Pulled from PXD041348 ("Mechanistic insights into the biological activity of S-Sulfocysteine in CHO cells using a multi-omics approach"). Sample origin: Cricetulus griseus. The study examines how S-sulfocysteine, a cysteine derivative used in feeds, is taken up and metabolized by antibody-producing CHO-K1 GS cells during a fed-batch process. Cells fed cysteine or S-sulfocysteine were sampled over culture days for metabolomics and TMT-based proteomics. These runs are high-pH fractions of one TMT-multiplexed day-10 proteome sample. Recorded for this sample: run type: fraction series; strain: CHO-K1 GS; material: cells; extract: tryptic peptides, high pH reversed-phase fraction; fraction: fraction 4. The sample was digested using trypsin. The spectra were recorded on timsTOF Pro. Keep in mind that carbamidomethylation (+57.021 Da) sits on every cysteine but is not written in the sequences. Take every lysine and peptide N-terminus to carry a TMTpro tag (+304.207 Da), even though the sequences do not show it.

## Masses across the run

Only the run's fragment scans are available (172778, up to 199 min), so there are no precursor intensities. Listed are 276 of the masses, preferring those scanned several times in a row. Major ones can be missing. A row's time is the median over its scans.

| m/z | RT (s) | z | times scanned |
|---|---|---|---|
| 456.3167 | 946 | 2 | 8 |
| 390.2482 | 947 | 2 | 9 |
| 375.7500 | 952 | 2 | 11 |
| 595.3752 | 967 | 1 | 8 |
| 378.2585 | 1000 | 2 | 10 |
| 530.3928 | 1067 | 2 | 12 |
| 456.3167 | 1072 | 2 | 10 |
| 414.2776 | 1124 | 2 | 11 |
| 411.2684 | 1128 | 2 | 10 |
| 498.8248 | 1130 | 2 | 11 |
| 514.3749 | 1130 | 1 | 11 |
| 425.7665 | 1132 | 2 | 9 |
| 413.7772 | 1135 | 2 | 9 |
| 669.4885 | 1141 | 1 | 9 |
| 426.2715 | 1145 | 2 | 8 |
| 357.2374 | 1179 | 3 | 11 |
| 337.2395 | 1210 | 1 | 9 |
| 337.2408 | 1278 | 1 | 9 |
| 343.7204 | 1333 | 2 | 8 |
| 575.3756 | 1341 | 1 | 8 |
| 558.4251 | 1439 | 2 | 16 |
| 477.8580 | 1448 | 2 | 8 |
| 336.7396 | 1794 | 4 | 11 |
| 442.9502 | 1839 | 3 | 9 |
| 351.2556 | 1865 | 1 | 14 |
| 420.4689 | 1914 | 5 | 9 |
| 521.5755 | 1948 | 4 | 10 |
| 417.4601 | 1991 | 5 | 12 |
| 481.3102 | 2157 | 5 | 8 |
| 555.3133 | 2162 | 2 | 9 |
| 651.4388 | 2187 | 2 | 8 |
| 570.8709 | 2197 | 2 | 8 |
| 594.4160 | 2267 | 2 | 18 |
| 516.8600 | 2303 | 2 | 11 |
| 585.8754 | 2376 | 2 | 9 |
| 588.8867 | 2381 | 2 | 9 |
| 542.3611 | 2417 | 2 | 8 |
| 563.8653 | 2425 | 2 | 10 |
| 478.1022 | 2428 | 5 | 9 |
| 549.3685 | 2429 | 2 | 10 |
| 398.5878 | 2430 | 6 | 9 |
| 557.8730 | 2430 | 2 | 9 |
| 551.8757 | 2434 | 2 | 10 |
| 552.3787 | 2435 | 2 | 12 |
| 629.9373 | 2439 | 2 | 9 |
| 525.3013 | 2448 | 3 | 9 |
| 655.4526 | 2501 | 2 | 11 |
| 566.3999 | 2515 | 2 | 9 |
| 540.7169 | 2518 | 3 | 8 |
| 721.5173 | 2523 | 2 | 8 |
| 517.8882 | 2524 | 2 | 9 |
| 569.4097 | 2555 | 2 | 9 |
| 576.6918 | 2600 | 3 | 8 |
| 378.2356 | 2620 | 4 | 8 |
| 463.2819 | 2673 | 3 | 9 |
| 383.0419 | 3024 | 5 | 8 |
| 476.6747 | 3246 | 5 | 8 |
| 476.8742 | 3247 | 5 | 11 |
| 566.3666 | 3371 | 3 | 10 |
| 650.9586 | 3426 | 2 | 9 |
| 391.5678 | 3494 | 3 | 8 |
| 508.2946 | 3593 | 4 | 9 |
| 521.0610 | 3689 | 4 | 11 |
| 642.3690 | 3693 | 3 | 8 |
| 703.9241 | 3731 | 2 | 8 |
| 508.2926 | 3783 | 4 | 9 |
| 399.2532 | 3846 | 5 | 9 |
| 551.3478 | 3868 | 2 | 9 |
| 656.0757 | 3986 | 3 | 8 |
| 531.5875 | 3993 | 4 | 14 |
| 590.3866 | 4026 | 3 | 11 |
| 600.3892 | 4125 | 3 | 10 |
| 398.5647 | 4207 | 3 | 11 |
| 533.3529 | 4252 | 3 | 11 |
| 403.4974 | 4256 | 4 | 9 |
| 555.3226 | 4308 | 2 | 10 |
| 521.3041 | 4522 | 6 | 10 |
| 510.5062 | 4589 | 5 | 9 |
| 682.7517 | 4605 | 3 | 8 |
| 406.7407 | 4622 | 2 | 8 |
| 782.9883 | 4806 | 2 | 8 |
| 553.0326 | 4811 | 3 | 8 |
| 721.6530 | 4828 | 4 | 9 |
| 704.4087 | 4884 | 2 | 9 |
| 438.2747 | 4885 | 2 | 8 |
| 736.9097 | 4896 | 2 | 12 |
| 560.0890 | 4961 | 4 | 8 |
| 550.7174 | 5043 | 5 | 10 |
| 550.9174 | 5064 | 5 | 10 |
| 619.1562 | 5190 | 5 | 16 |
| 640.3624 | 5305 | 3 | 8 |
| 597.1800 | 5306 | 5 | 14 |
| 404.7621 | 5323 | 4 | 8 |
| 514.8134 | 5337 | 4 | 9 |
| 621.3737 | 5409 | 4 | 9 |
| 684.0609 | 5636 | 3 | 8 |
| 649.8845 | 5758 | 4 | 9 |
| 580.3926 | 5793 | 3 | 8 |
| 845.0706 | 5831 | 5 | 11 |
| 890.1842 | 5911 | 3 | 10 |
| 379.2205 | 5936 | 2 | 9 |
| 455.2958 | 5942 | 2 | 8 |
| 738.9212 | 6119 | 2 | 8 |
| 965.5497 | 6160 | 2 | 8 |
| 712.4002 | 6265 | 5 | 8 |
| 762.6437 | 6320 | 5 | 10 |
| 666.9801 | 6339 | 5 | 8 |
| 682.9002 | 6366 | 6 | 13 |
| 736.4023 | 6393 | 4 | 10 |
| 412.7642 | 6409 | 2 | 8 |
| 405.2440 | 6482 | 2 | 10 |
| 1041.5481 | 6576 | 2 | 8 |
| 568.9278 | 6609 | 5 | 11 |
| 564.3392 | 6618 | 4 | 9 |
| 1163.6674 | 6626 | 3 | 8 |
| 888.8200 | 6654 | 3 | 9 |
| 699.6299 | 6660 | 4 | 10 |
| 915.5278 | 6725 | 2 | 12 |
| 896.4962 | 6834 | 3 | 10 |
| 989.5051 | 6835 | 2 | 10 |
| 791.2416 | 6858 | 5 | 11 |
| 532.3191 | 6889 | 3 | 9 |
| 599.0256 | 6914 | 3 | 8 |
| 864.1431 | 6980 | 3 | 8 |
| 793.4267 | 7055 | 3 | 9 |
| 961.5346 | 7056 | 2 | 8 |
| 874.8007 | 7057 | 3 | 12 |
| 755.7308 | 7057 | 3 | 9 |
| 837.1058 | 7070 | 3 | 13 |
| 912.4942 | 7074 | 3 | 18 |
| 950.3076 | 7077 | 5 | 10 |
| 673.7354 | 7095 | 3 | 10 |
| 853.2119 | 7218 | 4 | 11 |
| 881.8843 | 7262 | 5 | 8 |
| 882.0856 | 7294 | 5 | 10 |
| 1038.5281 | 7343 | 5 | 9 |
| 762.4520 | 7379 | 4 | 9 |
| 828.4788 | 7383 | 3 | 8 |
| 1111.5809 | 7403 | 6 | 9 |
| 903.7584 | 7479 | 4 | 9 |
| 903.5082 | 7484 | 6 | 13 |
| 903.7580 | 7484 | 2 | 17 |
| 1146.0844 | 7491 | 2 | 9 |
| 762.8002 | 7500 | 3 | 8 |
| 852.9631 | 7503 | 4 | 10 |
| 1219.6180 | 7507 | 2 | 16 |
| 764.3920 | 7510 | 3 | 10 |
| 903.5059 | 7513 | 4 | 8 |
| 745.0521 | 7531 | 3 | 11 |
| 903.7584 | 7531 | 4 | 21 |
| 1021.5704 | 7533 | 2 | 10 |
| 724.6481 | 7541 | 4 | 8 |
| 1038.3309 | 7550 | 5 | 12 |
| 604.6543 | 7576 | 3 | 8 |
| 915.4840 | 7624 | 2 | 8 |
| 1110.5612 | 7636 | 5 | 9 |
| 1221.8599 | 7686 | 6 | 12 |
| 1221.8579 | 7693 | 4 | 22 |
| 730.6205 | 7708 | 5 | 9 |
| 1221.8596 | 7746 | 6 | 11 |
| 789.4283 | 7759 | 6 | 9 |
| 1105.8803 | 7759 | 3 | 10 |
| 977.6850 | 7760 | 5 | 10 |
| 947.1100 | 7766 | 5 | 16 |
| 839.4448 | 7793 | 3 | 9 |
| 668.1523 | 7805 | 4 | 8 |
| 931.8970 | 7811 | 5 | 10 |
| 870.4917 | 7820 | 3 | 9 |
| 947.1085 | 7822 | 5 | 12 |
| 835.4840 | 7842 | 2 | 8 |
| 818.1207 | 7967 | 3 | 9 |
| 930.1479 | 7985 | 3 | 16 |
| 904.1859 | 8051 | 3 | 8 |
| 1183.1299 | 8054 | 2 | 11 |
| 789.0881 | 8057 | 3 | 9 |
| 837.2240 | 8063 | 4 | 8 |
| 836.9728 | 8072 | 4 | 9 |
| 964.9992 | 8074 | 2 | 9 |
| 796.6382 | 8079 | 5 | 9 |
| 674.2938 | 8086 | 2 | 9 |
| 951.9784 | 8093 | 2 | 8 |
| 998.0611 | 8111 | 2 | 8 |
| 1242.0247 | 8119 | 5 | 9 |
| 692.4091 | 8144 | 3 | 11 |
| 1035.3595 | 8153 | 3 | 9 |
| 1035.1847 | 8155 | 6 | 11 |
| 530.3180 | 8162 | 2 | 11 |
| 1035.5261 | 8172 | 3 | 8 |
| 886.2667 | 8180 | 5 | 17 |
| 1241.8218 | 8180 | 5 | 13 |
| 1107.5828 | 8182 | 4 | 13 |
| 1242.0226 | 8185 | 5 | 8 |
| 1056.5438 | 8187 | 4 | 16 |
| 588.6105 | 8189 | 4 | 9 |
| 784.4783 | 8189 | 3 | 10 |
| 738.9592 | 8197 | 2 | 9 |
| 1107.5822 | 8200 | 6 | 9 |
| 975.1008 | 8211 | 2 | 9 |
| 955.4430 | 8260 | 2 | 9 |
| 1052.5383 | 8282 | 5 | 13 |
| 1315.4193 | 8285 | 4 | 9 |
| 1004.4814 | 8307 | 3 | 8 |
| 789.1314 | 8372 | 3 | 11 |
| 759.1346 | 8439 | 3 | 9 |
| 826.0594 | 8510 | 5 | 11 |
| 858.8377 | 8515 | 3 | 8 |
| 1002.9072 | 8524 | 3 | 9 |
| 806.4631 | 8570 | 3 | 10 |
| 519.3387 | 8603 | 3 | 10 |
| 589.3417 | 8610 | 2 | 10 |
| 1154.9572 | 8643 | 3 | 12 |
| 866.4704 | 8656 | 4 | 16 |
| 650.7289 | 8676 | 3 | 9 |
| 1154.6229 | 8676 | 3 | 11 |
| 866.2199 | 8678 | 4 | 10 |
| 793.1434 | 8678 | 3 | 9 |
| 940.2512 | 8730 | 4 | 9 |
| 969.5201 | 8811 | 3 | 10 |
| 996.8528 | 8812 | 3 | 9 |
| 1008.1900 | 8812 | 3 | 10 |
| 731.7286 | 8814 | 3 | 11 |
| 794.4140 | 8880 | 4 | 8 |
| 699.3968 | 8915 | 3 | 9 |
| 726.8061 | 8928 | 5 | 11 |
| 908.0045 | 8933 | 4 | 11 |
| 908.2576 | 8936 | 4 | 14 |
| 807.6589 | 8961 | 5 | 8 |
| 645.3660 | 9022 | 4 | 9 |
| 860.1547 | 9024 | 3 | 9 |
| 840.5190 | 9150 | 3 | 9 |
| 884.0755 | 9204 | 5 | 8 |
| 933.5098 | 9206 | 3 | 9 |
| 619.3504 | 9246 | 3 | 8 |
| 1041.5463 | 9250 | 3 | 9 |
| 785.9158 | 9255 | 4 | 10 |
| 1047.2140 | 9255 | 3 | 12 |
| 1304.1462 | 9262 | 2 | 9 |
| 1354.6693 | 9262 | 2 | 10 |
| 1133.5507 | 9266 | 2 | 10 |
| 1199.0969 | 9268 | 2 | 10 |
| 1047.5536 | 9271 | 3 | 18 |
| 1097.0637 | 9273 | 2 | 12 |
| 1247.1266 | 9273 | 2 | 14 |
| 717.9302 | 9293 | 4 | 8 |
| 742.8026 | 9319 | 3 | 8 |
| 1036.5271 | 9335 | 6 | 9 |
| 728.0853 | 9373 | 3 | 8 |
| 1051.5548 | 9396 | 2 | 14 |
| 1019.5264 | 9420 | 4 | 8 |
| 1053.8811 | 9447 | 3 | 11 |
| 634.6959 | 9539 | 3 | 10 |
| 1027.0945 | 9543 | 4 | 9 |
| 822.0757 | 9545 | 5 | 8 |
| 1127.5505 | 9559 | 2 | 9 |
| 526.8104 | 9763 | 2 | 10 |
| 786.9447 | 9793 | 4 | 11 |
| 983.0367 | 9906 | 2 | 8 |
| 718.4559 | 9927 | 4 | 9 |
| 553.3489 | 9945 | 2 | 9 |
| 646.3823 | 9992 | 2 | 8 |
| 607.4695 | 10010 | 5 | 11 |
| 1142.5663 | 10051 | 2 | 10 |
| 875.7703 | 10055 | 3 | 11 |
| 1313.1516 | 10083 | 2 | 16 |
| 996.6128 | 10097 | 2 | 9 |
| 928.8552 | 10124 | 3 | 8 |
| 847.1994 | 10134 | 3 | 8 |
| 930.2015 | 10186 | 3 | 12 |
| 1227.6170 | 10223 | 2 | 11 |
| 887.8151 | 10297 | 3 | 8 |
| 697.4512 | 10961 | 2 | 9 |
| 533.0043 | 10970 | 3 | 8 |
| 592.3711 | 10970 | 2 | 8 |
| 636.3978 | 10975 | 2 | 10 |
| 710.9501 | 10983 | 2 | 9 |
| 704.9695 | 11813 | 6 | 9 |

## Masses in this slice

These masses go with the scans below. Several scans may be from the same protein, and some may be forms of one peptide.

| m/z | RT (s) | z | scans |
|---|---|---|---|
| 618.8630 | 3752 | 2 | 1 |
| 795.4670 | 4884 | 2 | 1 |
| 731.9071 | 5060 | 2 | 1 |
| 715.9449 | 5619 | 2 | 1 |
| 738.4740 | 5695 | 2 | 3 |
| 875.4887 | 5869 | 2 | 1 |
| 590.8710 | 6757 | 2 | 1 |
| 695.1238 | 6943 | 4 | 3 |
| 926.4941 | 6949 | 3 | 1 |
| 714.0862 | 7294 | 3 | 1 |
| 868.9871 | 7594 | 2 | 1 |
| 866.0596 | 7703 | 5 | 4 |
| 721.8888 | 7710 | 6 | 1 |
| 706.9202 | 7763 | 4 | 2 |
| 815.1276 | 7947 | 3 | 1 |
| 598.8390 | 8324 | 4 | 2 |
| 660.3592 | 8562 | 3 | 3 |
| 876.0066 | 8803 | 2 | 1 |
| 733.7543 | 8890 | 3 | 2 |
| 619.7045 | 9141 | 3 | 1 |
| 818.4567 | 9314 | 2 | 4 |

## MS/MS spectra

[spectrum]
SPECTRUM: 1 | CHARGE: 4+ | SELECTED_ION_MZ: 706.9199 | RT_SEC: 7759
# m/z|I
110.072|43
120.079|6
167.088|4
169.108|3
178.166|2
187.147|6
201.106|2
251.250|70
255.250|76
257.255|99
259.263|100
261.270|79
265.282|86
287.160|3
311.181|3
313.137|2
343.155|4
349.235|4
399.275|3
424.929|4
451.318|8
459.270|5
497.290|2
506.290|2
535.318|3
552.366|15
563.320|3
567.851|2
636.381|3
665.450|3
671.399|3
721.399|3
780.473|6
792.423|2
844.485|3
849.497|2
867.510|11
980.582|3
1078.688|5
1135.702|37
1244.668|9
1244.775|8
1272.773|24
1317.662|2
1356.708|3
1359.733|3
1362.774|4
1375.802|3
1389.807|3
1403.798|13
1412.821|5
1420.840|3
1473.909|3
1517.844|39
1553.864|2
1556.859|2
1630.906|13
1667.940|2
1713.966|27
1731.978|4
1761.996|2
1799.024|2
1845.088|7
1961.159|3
What each peak is: 451.318 y1 +K; 552.366 y2 +T; 665.450 y3 +L; 780.473 y4 +D; 867.510 y5 +S; 980.582 y6 +L; 1078.688 b5; 1135.702 b6 +G; 1272.773 b7 +H; 424.929 b7^3; 1403.798 b8 +M; 1517.844 b9 +N; 1630.906 b10 +I; 1731.978 b11 +T; 1845.088 b12 +L; 849.497 y5-H2O; 1713.966 b11-H2O; 1244.775 a7; 1375.802 a8; 1412.821 precursor^2; 110.072 immonium H
Assignment: KNGGLGHMNITLLSDLTK
Confidence in the match: 0.99
Source protein: Thioredoxin-dependent peroxide reductase, mitochondrial (Prdx3, G3H7R4)

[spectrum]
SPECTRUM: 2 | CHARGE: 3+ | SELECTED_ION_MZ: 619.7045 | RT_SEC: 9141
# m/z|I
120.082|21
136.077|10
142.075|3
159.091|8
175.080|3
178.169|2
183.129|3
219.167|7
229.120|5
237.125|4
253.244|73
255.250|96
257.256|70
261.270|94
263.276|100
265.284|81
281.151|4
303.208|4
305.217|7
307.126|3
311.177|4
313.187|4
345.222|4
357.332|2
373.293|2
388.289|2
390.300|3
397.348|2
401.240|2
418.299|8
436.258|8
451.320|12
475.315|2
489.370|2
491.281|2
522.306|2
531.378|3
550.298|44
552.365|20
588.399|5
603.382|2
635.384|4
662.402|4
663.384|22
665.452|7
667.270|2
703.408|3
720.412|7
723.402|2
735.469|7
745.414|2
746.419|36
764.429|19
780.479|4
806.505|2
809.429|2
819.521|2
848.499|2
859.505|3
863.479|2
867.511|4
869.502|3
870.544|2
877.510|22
Relative to scan 1, the neutral mass is about 967.56 Da lighter. The peaks in common include scan 1's y1, y2, y3, y4 and y5. Moved by the same mass: scan 1's b9 to 550.298 (b2 here), b11 to 764.429 (b4 here), b12 to 877.510 (b5 here).
What each peak is: 451.320 y1 +K; 552.365 y2 +T; 665.452 y3 +L; 780.479 y4 +D; 867.511 y5 +S; 436.258 b1 +M; 550.298 b2 +N; 663.384 b3 +I; 764.429 b4 +T; 877.510 b5 +L; 746.419 b4-H2O; 859.505 b5-H2O; 522.306 a2; 635.384 a3; 305.217 whole tag
Assignment: MNITLLSDLTK
Confidence in the match: 0.99
Source protein: Thioredoxin-dependent peroxide reductase, mitochondrial (Prdx3, G3H7R4)

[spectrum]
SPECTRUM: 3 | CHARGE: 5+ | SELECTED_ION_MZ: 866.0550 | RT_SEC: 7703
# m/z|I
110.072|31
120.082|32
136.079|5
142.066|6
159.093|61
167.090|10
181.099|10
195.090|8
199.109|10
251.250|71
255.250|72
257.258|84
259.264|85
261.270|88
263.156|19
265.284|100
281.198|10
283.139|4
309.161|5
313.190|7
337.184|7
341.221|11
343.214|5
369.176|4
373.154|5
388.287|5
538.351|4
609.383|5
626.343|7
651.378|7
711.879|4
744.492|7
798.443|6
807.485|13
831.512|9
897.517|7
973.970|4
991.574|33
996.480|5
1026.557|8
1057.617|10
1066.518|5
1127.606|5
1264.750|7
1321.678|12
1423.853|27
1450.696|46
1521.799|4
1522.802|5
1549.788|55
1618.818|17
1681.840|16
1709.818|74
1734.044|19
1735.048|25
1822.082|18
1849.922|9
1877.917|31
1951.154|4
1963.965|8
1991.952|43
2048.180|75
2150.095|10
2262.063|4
What each peak is: 538.351 y2 +SK; 609.383 y3 +A; 807.485 y5 +PT; 991.574 y7 +PS; 1423.853 y8 +K; 1735.048 y11 +PTI; 1822.082 y12 +S; 1951.154 y13 +E; 2048.180 y14 +P; 651.378 b3 +AFQ; 798.443 b4 +F; 897.517 b5 +V; 1026.557 b6 +E; 1127.606 b7 +T; 1321.678 b9 +HG; 1549.788 b11 +EV; 1709.818 b12 +C; 1877.917 b14 +PA; 1991.952 b15 +N; 996.480 b15^2; 1522.802 y23-H2O^2; 2262.063 b17-NH3; 1521.799 a11; 1849.922 a14; 1963.965 a15; 199.109 int TP; 283.139 int PAN; 744.492 int PTIK; 110.072 immonium H; 120.082 immonium F; 159.093 immonium W
Assignment: AFQFVETHGEVCPANWTPESPTIKPSPTASK
Confidence in the match: 0.99
Source protein: Thioredoxin-dependent peroxide reductase, mitochondrial (Prdx3, G3H7R4)

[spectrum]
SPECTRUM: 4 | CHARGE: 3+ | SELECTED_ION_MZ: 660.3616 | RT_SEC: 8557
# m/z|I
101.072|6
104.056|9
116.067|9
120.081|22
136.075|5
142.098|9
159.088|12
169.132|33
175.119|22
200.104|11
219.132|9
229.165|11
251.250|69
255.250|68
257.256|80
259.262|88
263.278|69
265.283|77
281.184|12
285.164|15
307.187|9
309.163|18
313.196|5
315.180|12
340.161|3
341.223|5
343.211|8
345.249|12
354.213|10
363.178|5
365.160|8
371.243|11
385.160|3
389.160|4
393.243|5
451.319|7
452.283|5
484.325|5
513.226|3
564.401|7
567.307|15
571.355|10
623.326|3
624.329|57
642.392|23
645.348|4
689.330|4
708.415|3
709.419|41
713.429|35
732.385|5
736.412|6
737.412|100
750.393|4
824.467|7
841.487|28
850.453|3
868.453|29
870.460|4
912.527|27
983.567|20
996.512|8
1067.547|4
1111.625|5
What each peak is: 175.119 y1 +R; 371.243 y3 +PV; 484.325 y4 +I; 571.355 y5 +S; 642.392 y6 +A; 713.429 y7 +A; 841.487 y8 +Q; 912.527 y9 +A; 983.567 y10 +A; 1111.625 y11 +Q; 452.283 b1 +F; 567.307 b2 +D; 624.329 b3 +G; 737.412 b4 +I; 868.453 b5 +M; 996.512 b6 +Q; 1067.547 b7 +A; 354.213 y3-NH3; 824.467 y8-NH3; 850.453 b5-H2O; 709.419 a4; 101.072 immonium Q; 120.081 immonium F
Assignment: FDGIMQAAQAASIPVR
Confidence in the match: 0.99
Source protein: Hydroxymethylglutaryl-CoA lyase, mitochondrial (Hmgcl, A0A9J7FCZ1)

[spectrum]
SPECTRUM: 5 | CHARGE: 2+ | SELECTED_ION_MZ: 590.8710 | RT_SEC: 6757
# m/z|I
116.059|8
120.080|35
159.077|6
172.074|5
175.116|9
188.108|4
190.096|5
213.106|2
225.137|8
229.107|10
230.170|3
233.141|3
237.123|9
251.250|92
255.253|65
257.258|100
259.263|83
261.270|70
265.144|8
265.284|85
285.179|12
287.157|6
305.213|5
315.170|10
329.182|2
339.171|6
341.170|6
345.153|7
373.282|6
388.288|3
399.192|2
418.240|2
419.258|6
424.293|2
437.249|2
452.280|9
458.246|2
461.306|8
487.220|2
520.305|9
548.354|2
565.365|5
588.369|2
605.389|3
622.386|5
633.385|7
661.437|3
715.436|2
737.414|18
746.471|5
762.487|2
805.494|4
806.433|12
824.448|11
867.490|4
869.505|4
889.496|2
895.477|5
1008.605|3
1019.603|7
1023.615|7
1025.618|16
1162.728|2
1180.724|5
What each peak is: 175.116 y1 +R; 548.354 y4 +LFL; 661.437 y5 +I; 762.487 y6 +T; 419.258 b1 +N; 520.305 b2 +T; 633.385 b3 +I; 746.471 b4 +L; 418.240 y3-NH3; 605.389 a3; 120.080 immonium F; 305.213 whole tag
Assignment: NTILFLR
Confidence in the match: 0.80
Runners-up: NTLIFIR [0.10]
Mass alone cannot separate the I and L versions.
Source protein: Protein FAM91A1 isoform X7 (LOC103158860, A0A9J7GJ86)

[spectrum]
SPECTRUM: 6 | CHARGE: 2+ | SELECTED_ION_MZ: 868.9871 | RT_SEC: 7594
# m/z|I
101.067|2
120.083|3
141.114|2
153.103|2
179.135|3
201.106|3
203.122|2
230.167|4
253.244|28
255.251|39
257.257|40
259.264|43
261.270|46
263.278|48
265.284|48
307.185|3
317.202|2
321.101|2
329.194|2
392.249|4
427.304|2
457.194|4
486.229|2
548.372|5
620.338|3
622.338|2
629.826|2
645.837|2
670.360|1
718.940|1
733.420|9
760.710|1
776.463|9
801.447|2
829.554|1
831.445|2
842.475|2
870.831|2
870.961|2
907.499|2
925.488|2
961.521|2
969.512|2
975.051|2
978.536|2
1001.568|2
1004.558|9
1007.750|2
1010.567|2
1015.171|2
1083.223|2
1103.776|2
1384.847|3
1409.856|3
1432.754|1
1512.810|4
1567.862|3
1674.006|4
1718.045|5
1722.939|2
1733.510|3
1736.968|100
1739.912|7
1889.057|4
What each peak is: 548.372 y2 +PK; 776.463 y4 +PM; 907.499 y5 +M; 1004.558 y6 +P; 392.249 b1 +S; 620.338 b3 +PM; 733.420 b4 +L; 961.521 b6 +PM; 1736.968 precursor
Assignment: SPMLPMPMPK
Confidence in the match: 0.90
Source protein: Carnitine O-acetyltransferase (Crat, G3IL47)

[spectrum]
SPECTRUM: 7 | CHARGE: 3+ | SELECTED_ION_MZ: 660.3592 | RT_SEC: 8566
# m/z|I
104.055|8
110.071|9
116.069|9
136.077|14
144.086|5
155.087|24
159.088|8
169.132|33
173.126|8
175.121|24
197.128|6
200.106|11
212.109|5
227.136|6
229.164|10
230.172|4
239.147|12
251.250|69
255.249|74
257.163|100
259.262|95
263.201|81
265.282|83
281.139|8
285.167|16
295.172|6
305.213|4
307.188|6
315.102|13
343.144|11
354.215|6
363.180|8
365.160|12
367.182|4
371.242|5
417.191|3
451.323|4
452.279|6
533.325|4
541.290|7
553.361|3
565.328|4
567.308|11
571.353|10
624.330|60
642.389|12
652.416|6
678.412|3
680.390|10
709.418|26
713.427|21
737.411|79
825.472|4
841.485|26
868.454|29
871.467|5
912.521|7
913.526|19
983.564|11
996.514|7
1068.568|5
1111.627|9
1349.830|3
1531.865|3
The same precursor as scan 4 and at about the same time. The peaks in common include scan 4's y3, y5, y6, y7, y8, y9, y10 and y11.
What each peak is: 175.121 y1 +R; 371.242 y3 +PV; 571.353 y5 +SI; 642.389 y6 +A; 713.427 y7 +A; 841.485 y8 +Q; 912.521 y9 +A; 983.564 y10 +A; 1111.627 y11 +Q; 452.279 b1 +F; 567.308 b2 +D; 624.330 b3 +G; 737.411 b4 +I; 868.454 b5 +M; 996.514 b6 +Q; 257.163 y2-NH3; 354.215 y3-NH3; 709.418 a4; 104.055 immonium M; 305.213 whole tag
Assignment: FDGIMQAAQAASIPVR
Confidence in the match: 0.99
Source protein: Hydroxymethylglutaryl-CoA lyase, mitochondrial (Hmgcl, A0A9J7FCZ1)

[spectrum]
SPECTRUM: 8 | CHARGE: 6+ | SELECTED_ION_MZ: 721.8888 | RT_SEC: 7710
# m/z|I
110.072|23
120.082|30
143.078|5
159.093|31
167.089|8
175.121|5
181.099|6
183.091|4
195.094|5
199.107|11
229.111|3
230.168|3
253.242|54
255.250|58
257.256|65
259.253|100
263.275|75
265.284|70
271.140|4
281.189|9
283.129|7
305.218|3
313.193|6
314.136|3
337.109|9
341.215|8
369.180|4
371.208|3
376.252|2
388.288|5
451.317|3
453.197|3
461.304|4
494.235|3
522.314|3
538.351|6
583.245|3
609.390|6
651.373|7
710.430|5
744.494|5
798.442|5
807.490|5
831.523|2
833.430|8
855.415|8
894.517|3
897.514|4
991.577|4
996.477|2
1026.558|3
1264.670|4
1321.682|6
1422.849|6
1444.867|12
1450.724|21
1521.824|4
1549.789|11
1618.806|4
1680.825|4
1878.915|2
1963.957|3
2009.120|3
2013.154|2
The same neutral mass as scan 3, in a different charge state and at about the same time. The peaks in common include that scan's b6, b9, b11, b15^2, y2, y3, y5 and y7.
What each peak is: 451.317 y1 +K; 538.351 y2 +S; 609.390 y3 +A; 710.430 y4 +T; 807.490 y5 +P; 894.517 y6 +S; 991.577 y7 +P; 376.252 b1 +A; 651.373 b3 +FQ; 798.442 b4 +F; 897.514 b5 +V; 1026.558 b6 +E; 1264.670 b8 +TH; 1321.682 b9 +G; 1450.724 b10 +E; 1549.789 b11 +V; 855.415 b12^2 +C; 996.477 b15^2 +PAN; 314.136 int PES; 744.494 int PTIK; 110.072 immonium H; 120.082 immonium F; 159.093 immonium W
Assignment: AFQFVETHGEVCPANWTPESPTIKPSPTASK
Confidence in the match: 0.99
Source protein: Thioredoxin-dependent peroxide reductase, mitochondrial (Prdx3, G3H7R4)

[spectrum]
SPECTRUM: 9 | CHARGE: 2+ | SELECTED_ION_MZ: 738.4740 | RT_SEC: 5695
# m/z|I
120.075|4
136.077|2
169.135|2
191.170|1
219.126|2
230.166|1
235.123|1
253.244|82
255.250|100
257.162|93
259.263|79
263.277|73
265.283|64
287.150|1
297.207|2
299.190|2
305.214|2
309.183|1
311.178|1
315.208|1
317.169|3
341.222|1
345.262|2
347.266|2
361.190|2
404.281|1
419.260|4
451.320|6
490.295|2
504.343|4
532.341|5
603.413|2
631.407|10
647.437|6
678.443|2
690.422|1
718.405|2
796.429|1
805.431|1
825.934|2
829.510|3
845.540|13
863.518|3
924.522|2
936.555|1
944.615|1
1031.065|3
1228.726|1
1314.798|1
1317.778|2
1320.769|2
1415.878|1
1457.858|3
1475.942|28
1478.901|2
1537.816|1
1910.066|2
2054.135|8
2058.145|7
What each peak is: 451.320 y1 +K; 647.437 y3 +PV; 845.540 y5 +PT; 944.615 y6 +V; 419.260 b1 +N; 532.341 b2 +I; 631.407 b3 +V; 829.510 b5 +PT; 504.343 a2; 603.413 a3; 1475.942 precursor; 305.214 whole tag
Assignment: NIVPTPVK
Confidence in the match: 0.90
Source protein: Hydroxymethylglutaryl-CoA lyase, mitochondrial (Hmgcl, A0A9J7FCZ1)

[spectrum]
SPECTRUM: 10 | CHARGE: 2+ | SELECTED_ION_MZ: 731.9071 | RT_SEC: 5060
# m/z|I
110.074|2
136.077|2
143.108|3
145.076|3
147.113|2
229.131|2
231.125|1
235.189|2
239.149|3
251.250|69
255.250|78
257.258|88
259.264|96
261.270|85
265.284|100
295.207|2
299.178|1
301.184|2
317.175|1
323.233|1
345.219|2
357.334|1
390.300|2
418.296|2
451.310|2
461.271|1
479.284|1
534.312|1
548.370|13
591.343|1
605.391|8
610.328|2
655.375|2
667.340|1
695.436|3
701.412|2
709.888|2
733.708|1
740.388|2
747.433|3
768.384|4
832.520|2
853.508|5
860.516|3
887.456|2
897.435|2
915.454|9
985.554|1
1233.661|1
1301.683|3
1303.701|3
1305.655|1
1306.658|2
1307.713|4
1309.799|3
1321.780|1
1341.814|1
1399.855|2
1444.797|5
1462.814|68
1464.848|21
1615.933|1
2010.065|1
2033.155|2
What each peak is: 548.370 y2 +PK; 695.436 y3 +F; 853.508 y5 +GT; 479.284 b2 +SS; 667.340 b4 +MG; 768.384 b5 +T; 915.454 b6 +F; 461.271 b2-H2O; 897.435 b6-H2O; 740.388 a5; 887.456 a6; 1462.814 precursor
Assignment: SSMGTFPK
Confidence in the match: 0.75
Runners-up: something unlisted [0.25]
Source protein: Hydroxymethylglutaryl-CoA lyase, mitochondrial (Hmgcl, A0A9J7FCZ1), if the peptide is right

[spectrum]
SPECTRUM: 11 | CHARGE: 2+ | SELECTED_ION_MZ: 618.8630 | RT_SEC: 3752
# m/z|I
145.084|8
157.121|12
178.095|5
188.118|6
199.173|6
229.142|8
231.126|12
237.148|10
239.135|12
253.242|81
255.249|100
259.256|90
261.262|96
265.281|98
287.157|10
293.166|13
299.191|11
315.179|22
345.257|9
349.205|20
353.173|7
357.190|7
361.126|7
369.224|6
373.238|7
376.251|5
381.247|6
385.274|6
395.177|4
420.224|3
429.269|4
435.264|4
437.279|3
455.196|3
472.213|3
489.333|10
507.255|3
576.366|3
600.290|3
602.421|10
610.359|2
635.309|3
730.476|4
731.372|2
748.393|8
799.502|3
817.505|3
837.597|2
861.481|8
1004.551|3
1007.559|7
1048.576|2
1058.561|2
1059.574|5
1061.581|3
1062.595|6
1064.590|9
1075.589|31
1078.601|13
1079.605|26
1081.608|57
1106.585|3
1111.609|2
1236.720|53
What each peak is: 420.224 y4; 507.255 y5 +S; 635.309 y6 +Q; 748.393 y7 +L; 861.481 y8 +L; 376.251 b1 +A; 489.333 b2 +L; 602.421 b3 +L; 730.476 b4 +Q; 817.505 b5 +S; 1062.595 b8 +SAS; 315.179 y3-H2O; 731.372 y7-NH3; 799.502 b5-H2O; 610.359 precursor-NH3^2; 1236.720 precursor
Assignment: ALLQSSASR
Confidence in the match: 0.90
Source protein: Proliferation-associated protein 2G4 (Pa2g4, G3HRK0)

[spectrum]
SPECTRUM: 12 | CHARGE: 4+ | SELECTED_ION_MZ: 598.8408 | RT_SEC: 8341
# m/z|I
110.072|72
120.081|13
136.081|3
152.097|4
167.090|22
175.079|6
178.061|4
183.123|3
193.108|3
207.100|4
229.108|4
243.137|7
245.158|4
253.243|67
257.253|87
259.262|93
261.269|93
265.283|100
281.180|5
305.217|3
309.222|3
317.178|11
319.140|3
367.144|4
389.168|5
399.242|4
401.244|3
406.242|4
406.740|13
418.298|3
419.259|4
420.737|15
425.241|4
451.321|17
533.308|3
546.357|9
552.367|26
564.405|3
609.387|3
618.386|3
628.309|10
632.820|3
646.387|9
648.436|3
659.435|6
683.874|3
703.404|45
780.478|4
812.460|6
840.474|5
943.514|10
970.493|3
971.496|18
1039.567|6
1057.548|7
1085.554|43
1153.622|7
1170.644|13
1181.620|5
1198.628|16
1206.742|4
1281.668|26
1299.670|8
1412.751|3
Compared with scan 1, this peptide measures about 432.32 Da lighter. The peaks in common include that scan's y1, y2 and y4. Shifted by that mass: scan 1's b5 to 646.387 (b4 here), b7 to 840.474 (b6 here), b8 to 971.496 (b7 here), b11 to 1299.670 (b10 here), b12 to 1412.751 (b11 here).
What each peak is: 451.321 y1 +K; 552.367 y2 +T; 780.478 y4 +DL; 419.259 b1 +N; 533.308 b3 +GG; 646.387 b4 +L; 703.404 b5 +G; 840.474 b6 +H; 420.737 b6^2; 971.496 b7 +M; 1085.554 b8 +N; 1198.628 b9 +I; 1299.670 b10 +T; 1412.751 b11 +L; 648.436 y3-NH3; 1181.620 b9-NH3; 1281.668 b10-H2O; 618.386 a4; 943.514 a7; 1057.548 a8; 1170.644 a9; 110.072 immonium H; 305.217 whole tag
Assignment: NGGLGHMNITLLSDLTK
Confidence in the match: 0.99
Source protein: Thioredoxin-dependent peroxide reductase, mitochondrial (Prdx3, G3H7R4)

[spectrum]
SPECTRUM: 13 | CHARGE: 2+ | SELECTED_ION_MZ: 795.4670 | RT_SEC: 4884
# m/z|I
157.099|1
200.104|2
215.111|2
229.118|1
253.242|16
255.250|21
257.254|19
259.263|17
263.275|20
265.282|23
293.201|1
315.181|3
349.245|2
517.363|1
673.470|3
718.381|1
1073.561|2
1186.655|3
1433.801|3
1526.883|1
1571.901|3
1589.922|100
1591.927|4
What each peak is: 718.381 y7; 1073.561 y11; 1186.655 y12 +I; 517.363 b2 +VI; 215.111 y2-NH3; 315.181 y3-H2O; 1589.922 precursor
Assignment: VIGVAQGTQVTGR
Confidence in the match: 0.90
Source protein: Proliferation-associated protein 2G4 (Pa2g4, G3HRK0)

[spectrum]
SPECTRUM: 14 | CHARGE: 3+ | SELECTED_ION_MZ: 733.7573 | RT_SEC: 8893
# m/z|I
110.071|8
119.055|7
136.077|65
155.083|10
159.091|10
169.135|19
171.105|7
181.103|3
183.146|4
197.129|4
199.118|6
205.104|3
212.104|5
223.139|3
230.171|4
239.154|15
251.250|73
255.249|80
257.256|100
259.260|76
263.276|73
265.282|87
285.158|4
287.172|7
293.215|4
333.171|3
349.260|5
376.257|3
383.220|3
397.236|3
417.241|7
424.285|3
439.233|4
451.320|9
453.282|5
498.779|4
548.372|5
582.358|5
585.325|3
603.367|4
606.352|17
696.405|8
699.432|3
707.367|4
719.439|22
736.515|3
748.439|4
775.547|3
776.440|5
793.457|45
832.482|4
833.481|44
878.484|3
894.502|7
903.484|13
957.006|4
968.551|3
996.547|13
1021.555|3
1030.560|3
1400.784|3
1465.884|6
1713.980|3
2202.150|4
What each peak is: 451.320 y1 +K; 582.358 y2 +M; 696.405 y3 +N; 793.457 y4 +P; 397.236 y4^2; 894.502 y5 +T; 606.352 b3 +FPG; 719.439 b4 +I; 833.481 b5 +N; 996.547 b6 +Y; 776.440 y4-NH3; 424.285 a1; 968.551 a6; 285.158 int GIN; 136.077 immonium Y
Assignment: FPGINYPVLTPNMK
Confidence in the match: 0.99
Source protein: Hydroxymethylglutaryl-CoA lyase, mitochondrial (Hmgcl, A0A9J7FCZ1)

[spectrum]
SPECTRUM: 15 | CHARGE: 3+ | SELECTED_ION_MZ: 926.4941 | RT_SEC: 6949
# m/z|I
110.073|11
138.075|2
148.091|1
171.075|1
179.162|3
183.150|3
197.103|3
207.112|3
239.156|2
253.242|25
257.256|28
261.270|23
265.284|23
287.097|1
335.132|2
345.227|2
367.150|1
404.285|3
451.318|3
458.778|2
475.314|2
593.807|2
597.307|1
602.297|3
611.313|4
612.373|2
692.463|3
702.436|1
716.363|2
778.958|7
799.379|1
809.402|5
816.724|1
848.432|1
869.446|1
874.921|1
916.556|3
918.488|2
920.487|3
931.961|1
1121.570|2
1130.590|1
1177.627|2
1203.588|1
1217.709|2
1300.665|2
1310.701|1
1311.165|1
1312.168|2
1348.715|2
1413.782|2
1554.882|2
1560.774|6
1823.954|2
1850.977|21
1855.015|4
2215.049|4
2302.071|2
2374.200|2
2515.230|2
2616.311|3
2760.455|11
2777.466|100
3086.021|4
What each peak is: 451.318 y1 +K; 692.463 y3 +QL; 916.556 y5 +SH; 458.778 y5^2; 1217.709 y8 +GML; 778.958 y11^2 +PIE; 2374.200 y18; 404.285 b1 +V; 475.314 b2 +A; 612.373 b3 +H; 611.313 b8^2; 716.363 b10^2 +PI; 1560.774 b11 +E; 809.402 b12^2 +G; 874.921 b13^2 +M; 1203.588 b8-H2O; 602.297 b8-H2O^2; 1300.665 b9-H2O; 920.487 precursor-H2O^3; 2777.466 precursor; 110.073 immonium H
Assignment: VAHSFNCTPIEGMLSHQLK
Confidence in the match: 0.99
Source protein: Proliferation-associated protein 2G4 (Pa2g4, G3HRK0)

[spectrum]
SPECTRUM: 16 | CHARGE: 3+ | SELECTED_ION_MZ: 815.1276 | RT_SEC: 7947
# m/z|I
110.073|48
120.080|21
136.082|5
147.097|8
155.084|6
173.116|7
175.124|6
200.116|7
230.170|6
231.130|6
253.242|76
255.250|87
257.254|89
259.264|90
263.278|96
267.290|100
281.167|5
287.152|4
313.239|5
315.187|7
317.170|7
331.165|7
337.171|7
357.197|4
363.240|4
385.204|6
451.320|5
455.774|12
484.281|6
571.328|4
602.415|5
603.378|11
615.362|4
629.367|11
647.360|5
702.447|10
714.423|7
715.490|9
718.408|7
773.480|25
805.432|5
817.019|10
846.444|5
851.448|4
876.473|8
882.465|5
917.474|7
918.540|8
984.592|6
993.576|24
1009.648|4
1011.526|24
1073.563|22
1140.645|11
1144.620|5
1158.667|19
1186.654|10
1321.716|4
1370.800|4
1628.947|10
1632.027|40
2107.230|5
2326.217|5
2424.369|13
Compared with scan 13, the neutral mass is about 853.44 Da heavier. Recurring here: that scan's y11 and y12. Shifted by that mass: scan 13's b2 to 1370.800 (b10 here).
What each peak is: 846.444 y8; 917.474 y9 +A; 1073.563 y11 +GV; 1186.654 y12 +I; 603.378 b3 +IAN; 702.447 b4 +V; 773.480 b5 +A; 455.774 b6^2 +H; 1158.667 b8 +TF; 629.367 b9^2 +V; 1370.800 b10 +I; 714.423 b11^2 +G; 993.576 b7-H2O; 1140.645 b8-H2O; 571.328 b8-NH3^2; 110.073 immonium H; 120.080 immonium F
Assignment: IANVAHTFVIGVAQGTQVTGR
Confidence in the match: 0.99
Source protein: Proliferation-associated protein 2G4 (Pa2g4, G3HRK0)

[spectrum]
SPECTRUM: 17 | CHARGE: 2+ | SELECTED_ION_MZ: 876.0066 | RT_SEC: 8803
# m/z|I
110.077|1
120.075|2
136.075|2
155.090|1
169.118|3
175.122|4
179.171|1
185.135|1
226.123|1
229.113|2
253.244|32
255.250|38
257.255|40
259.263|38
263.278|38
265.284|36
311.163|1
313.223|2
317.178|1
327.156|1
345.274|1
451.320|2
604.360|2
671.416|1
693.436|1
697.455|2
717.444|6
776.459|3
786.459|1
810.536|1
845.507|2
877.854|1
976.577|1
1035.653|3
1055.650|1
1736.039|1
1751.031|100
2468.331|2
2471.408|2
What each peak is: 175.122 y1 +R; 786.459 y8; 136.075 immonium Y
Assignment: DYGVLLEGAGIALR
Confidence in the match: 0.60
Runners-up: EGLIRSRMIGASR as its M+1 isotope [0.20]; something unlisted [0.20]
The evidence is split between these peptides.
Source protein: Thioredoxin-dependent peroxide reductase, mitochondrial (Prdx3, G3H7R4), if the peptide is right

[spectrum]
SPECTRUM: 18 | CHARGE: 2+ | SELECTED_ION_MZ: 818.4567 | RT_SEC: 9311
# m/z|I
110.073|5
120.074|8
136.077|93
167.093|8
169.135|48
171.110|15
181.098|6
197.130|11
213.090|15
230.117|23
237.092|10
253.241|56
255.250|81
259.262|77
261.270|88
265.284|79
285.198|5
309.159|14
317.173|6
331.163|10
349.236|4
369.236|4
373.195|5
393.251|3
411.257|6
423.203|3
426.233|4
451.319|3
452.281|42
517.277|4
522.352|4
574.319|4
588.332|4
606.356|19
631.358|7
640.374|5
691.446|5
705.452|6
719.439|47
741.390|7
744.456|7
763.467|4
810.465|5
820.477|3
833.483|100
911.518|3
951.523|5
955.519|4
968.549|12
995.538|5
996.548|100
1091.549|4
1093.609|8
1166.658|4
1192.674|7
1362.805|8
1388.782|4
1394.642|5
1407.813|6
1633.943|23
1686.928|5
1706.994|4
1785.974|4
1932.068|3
Against scan 14, the neutral mass is about 563.35 Da lighter. The peaks in common include scan 14's b3, b4, b5 and b6.
What each peak is: 230.117 y2 +PN; 331.163 y3 +T; 640.374 y6 +PVL; 452.281 b1 +F; 606.356 b3 +PG; 719.439 b4 +I; 833.483 b5 +N; 996.548 b6 +Y; 1093.609 b7 +P; 1192.674 b8 +V; 213.090 y2-NH3; 426.233 y4-H2O; 1388.782 b10-H2O; 691.446 a4; 968.549 a6; 169.135 int PV-CO; 197.130 int PV; 136.077 immonium Y
Assignment: FPGINYPVLTPN
Confidence in the match: 0.99
Source protein: Hydroxymethylglutaryl-CoA lyase, mitochondrial (Hmgcl, A0A9J7FCZ1)

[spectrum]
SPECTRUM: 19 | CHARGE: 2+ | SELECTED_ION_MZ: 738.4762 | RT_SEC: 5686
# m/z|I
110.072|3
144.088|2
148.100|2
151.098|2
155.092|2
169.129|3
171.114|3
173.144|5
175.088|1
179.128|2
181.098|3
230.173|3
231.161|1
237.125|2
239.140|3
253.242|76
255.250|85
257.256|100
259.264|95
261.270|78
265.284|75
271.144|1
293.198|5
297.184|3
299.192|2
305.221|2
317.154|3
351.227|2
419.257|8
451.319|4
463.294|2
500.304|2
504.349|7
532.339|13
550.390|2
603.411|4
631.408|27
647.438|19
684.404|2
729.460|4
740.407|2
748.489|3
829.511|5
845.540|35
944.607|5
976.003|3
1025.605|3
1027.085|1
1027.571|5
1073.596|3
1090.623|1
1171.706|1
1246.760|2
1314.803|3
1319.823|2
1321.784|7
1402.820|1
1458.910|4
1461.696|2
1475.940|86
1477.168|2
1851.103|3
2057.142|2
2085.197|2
Same precursor as scan 9 and at about the same time. The peaks in common include that scan's b1, b2, b3, b5, y1, y3, y5 and y6.
What each peak is: 451.319 y1 +K; 550.390 y2 +V; 647.438 y3 +P; 748.489 y4 +T; 845.540 y5 +P; 944.607 y6 +V; 419.257 b1 +N; 532.339 b2 +I; 631.408 b3 +V; 829.511 b5 +PT; 504.349 a2; 603.411 a3; 729.460 precursor-H2O^2; 1475.940 precursor
Assignment: NIVPTPVK
Confidence in the match: 0.99
Source protein: Hydroxymethylglutaryl-CoA lyase, mitochondrial (Hmgcl, A0A9J7FCZ1)

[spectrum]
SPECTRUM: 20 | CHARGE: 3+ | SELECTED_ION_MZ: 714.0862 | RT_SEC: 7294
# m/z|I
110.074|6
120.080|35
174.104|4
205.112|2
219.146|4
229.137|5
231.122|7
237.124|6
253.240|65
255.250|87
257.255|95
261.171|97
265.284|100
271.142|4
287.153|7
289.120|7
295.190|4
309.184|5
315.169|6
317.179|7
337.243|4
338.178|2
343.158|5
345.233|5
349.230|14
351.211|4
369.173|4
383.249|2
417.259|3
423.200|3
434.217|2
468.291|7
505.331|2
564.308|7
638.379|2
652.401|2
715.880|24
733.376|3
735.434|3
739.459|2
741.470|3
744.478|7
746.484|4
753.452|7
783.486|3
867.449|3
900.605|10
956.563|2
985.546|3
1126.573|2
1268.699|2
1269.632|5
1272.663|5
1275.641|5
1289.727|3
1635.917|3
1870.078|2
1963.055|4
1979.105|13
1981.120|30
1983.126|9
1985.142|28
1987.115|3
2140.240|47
What each peak is: 468.291 y4; 900.605 y5 +K; 1635.917 y11; 505.331 b2 +SI; 652.401 b3 +F; 753.452 b4 +T; 735.434 b4-H2O; 2140.240 precursor; 120.080 immonium F
Assignment: SIFTVCLDKPVPR
Confidence in the match: 0.90
Source protein: Carnitine O-acetyltransferase (Crat, G3IL47)

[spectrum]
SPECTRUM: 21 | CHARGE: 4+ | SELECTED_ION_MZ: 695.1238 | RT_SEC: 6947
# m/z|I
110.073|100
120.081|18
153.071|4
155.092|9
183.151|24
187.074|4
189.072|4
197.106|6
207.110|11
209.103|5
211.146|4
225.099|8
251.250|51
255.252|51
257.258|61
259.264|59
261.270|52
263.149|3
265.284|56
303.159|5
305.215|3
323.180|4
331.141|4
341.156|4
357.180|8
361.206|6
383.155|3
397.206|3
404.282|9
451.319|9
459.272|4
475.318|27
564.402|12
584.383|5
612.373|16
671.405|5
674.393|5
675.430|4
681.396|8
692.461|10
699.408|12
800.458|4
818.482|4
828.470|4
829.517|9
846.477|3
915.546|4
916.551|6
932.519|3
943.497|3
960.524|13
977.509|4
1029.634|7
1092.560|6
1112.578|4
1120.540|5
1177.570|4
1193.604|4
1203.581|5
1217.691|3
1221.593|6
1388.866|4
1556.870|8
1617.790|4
The same neutral mass as scan 15, at another charge and at about the same time. The peaks in common include scan 15's b1, b2, b3, y1, y3, y5 and y8.
What each peak is: 451.319 y1 +K; 564.402 y2 +L; 692.461 y3 +Q; 829.517 y4 +H; 916.551 y5 +S; 1029.634 y6 +L; 1217.691 y8 +GM; 1556.870 y11 +PIE; 404.282 b1 +V; 475.318 b2 +A; 612.373 b3 +H; 699.408 b4 +S; 846.477 b5 +F; 960.524 b6 +N; 1120.540 b7 +C; 1221.593 b8 +T; 1617.790 b12; 675.430 y3-NH3; 681.396 b4-H2O; 828.470 b5-H2O; 943.497 b6-NH3; 1203.581 b8-H2O; 584.383 a3; 818.482 a5; 932.519 a6; 1092.560 a7; 1193.604 a8; 397.206 int PIEG; 110.073 immonium H; 120.081 immonium F; 305.215 whole tag
Assignment: VAHSFNCTPIEGMLSHQLK
Confidence in the match: 0.99
Source protein: Proliferation-associated protein 2G4 (Pa2g4, G3HRK0)

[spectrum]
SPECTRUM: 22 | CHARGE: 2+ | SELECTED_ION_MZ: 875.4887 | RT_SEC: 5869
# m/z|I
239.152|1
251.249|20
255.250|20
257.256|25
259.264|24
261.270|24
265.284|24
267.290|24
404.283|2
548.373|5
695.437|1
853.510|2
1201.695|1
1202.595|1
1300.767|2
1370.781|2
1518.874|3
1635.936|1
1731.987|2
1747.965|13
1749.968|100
What each peak is: 548.373 y2 +PK; 695.437 y3 +F; 853.510 y5 +GT; 404.283 b1 +V; 1202.595 b9; 1749.968 precursor
Assignment: VSTSSMGTFPK
Confidence in the match: 0.90
Source protein: Hydroxymethylglutaryl-CoA lyase, mitochondrial (Hmgcl, A0A9J7FCZ1)

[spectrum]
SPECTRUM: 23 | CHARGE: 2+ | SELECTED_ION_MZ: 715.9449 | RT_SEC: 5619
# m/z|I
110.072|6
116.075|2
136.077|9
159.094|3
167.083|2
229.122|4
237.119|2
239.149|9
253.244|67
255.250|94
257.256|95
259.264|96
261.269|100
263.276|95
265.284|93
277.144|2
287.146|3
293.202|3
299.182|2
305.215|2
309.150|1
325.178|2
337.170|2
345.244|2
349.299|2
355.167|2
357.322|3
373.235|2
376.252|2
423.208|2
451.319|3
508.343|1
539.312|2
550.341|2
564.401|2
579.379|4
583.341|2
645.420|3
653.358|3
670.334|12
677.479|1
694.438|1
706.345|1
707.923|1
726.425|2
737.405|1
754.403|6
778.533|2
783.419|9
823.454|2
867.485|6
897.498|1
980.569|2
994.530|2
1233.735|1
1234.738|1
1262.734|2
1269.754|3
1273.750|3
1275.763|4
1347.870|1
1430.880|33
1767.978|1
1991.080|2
What each peak is: 451.319 y1 +K; 564.401 y2 +I; 677.479 y3 +L; 778.533 y4 +T; 376.252 b1 +A; 539.312 b2 +Y; 653.358 b3 +N; 754.403 b4 +T; 867.485 b5 +L; 980.569 b6 +I; 1430.880 precursor; 136.077 immonium Y; 305.215 whole tag
Assignment: AYNTLIK
Confidence in the match: 0.90
Source protein: Carnitine O-acetyltransferase (Crat, G3IL47)

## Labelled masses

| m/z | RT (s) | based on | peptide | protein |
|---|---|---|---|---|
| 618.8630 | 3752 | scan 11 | ALLQSSASR | Pa2g4 |
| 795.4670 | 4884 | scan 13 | VIGVAQGTQVTGR | Pa2g4 |
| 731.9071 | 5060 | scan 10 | SSMGTFPK (uncertain) | Hmgcl, if the peptide is right |
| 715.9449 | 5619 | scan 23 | AYNTLIK | Crat |
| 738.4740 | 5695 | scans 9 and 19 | NIVPTPVK | Hmgcl |
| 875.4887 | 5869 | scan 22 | VSTSSMGTFPK | Hmgcl |
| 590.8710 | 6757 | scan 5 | NTILFLR (I or L uncertain) | Protein FAM91A1 isoform X7 (A0A9J7GJ86) |
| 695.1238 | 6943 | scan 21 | VAHSFNCTPIEGMLSHQLK | Pa2g4 |
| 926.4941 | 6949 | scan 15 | VAHSFNCTPIEGMLSHQLK | Pa2g4 |
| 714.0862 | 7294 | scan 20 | SIFTVCLDKPVPR | Crat |
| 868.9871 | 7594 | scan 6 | SPMLPMPMPK | Crat |
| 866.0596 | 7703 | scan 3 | AFQFVETHGEVCPANWTPESPTIKPSPTASK | Prdx3 |
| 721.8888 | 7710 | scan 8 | AFQFVETHGEVCPANWTPESPTIKPSPTASK | Prdx3 |
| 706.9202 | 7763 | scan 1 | KNGGLGHMNITLLSDLTK | Prdx3 |
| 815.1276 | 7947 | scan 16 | IANVAHTFVIGVAQGTQVTGR | Pa2g4 |
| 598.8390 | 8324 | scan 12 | NGGLGHMNITLLSDLTK | Prdx3 |
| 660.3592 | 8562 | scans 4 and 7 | FDGIMQAAQAASIPVR | Hmgcl |
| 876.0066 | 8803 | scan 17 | DYGVLLEGAGIALR (uncertain) | Prdx3, if the peptide is right |
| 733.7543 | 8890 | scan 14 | FPGINYPVLTPNMK | Hmgcl |
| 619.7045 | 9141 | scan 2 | MNITLLSDLTK | Prdx3 |
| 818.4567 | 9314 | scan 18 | FPGINYPVLTPN | Hmgcl |

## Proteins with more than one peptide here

- Scans 1, 2, 3, 8 and 12: 4 peptides of Thioredoxin-dependent peroxide reductase, mitochondrial (Prdx3, G3H7R4). These scans cover residues 150-167 and 219-249 of its 257 residues. Scan 17 may belong here too.
- Scans 4, 7, 9, 14, 18, 19 and 22: 5 peptides of Hydroxymethylglutaryl-CoA lyase, mitochondrial (Hmgcl, A0A9J7FCZ1). These scans cover residues 30-40, 58-65, 107-120 and 159-174 of its 334 residues. Scan 10 may belong here too.
- Scans 6, 20 and 23: 3 peptides of Carnitine O-acetyltransferase (Crat, G3IL47). These scans cover residues 262-268, 282-294 and 370-379 of its 626 residues.
- Scans 11, 13, 15, 16 and 21: 4 peptides of Proliferation-associated protein 2G4 (Pa2g4, G3HRK0). These scans cover residues 118-138, 173-191 and 356-364 of its 394 residues.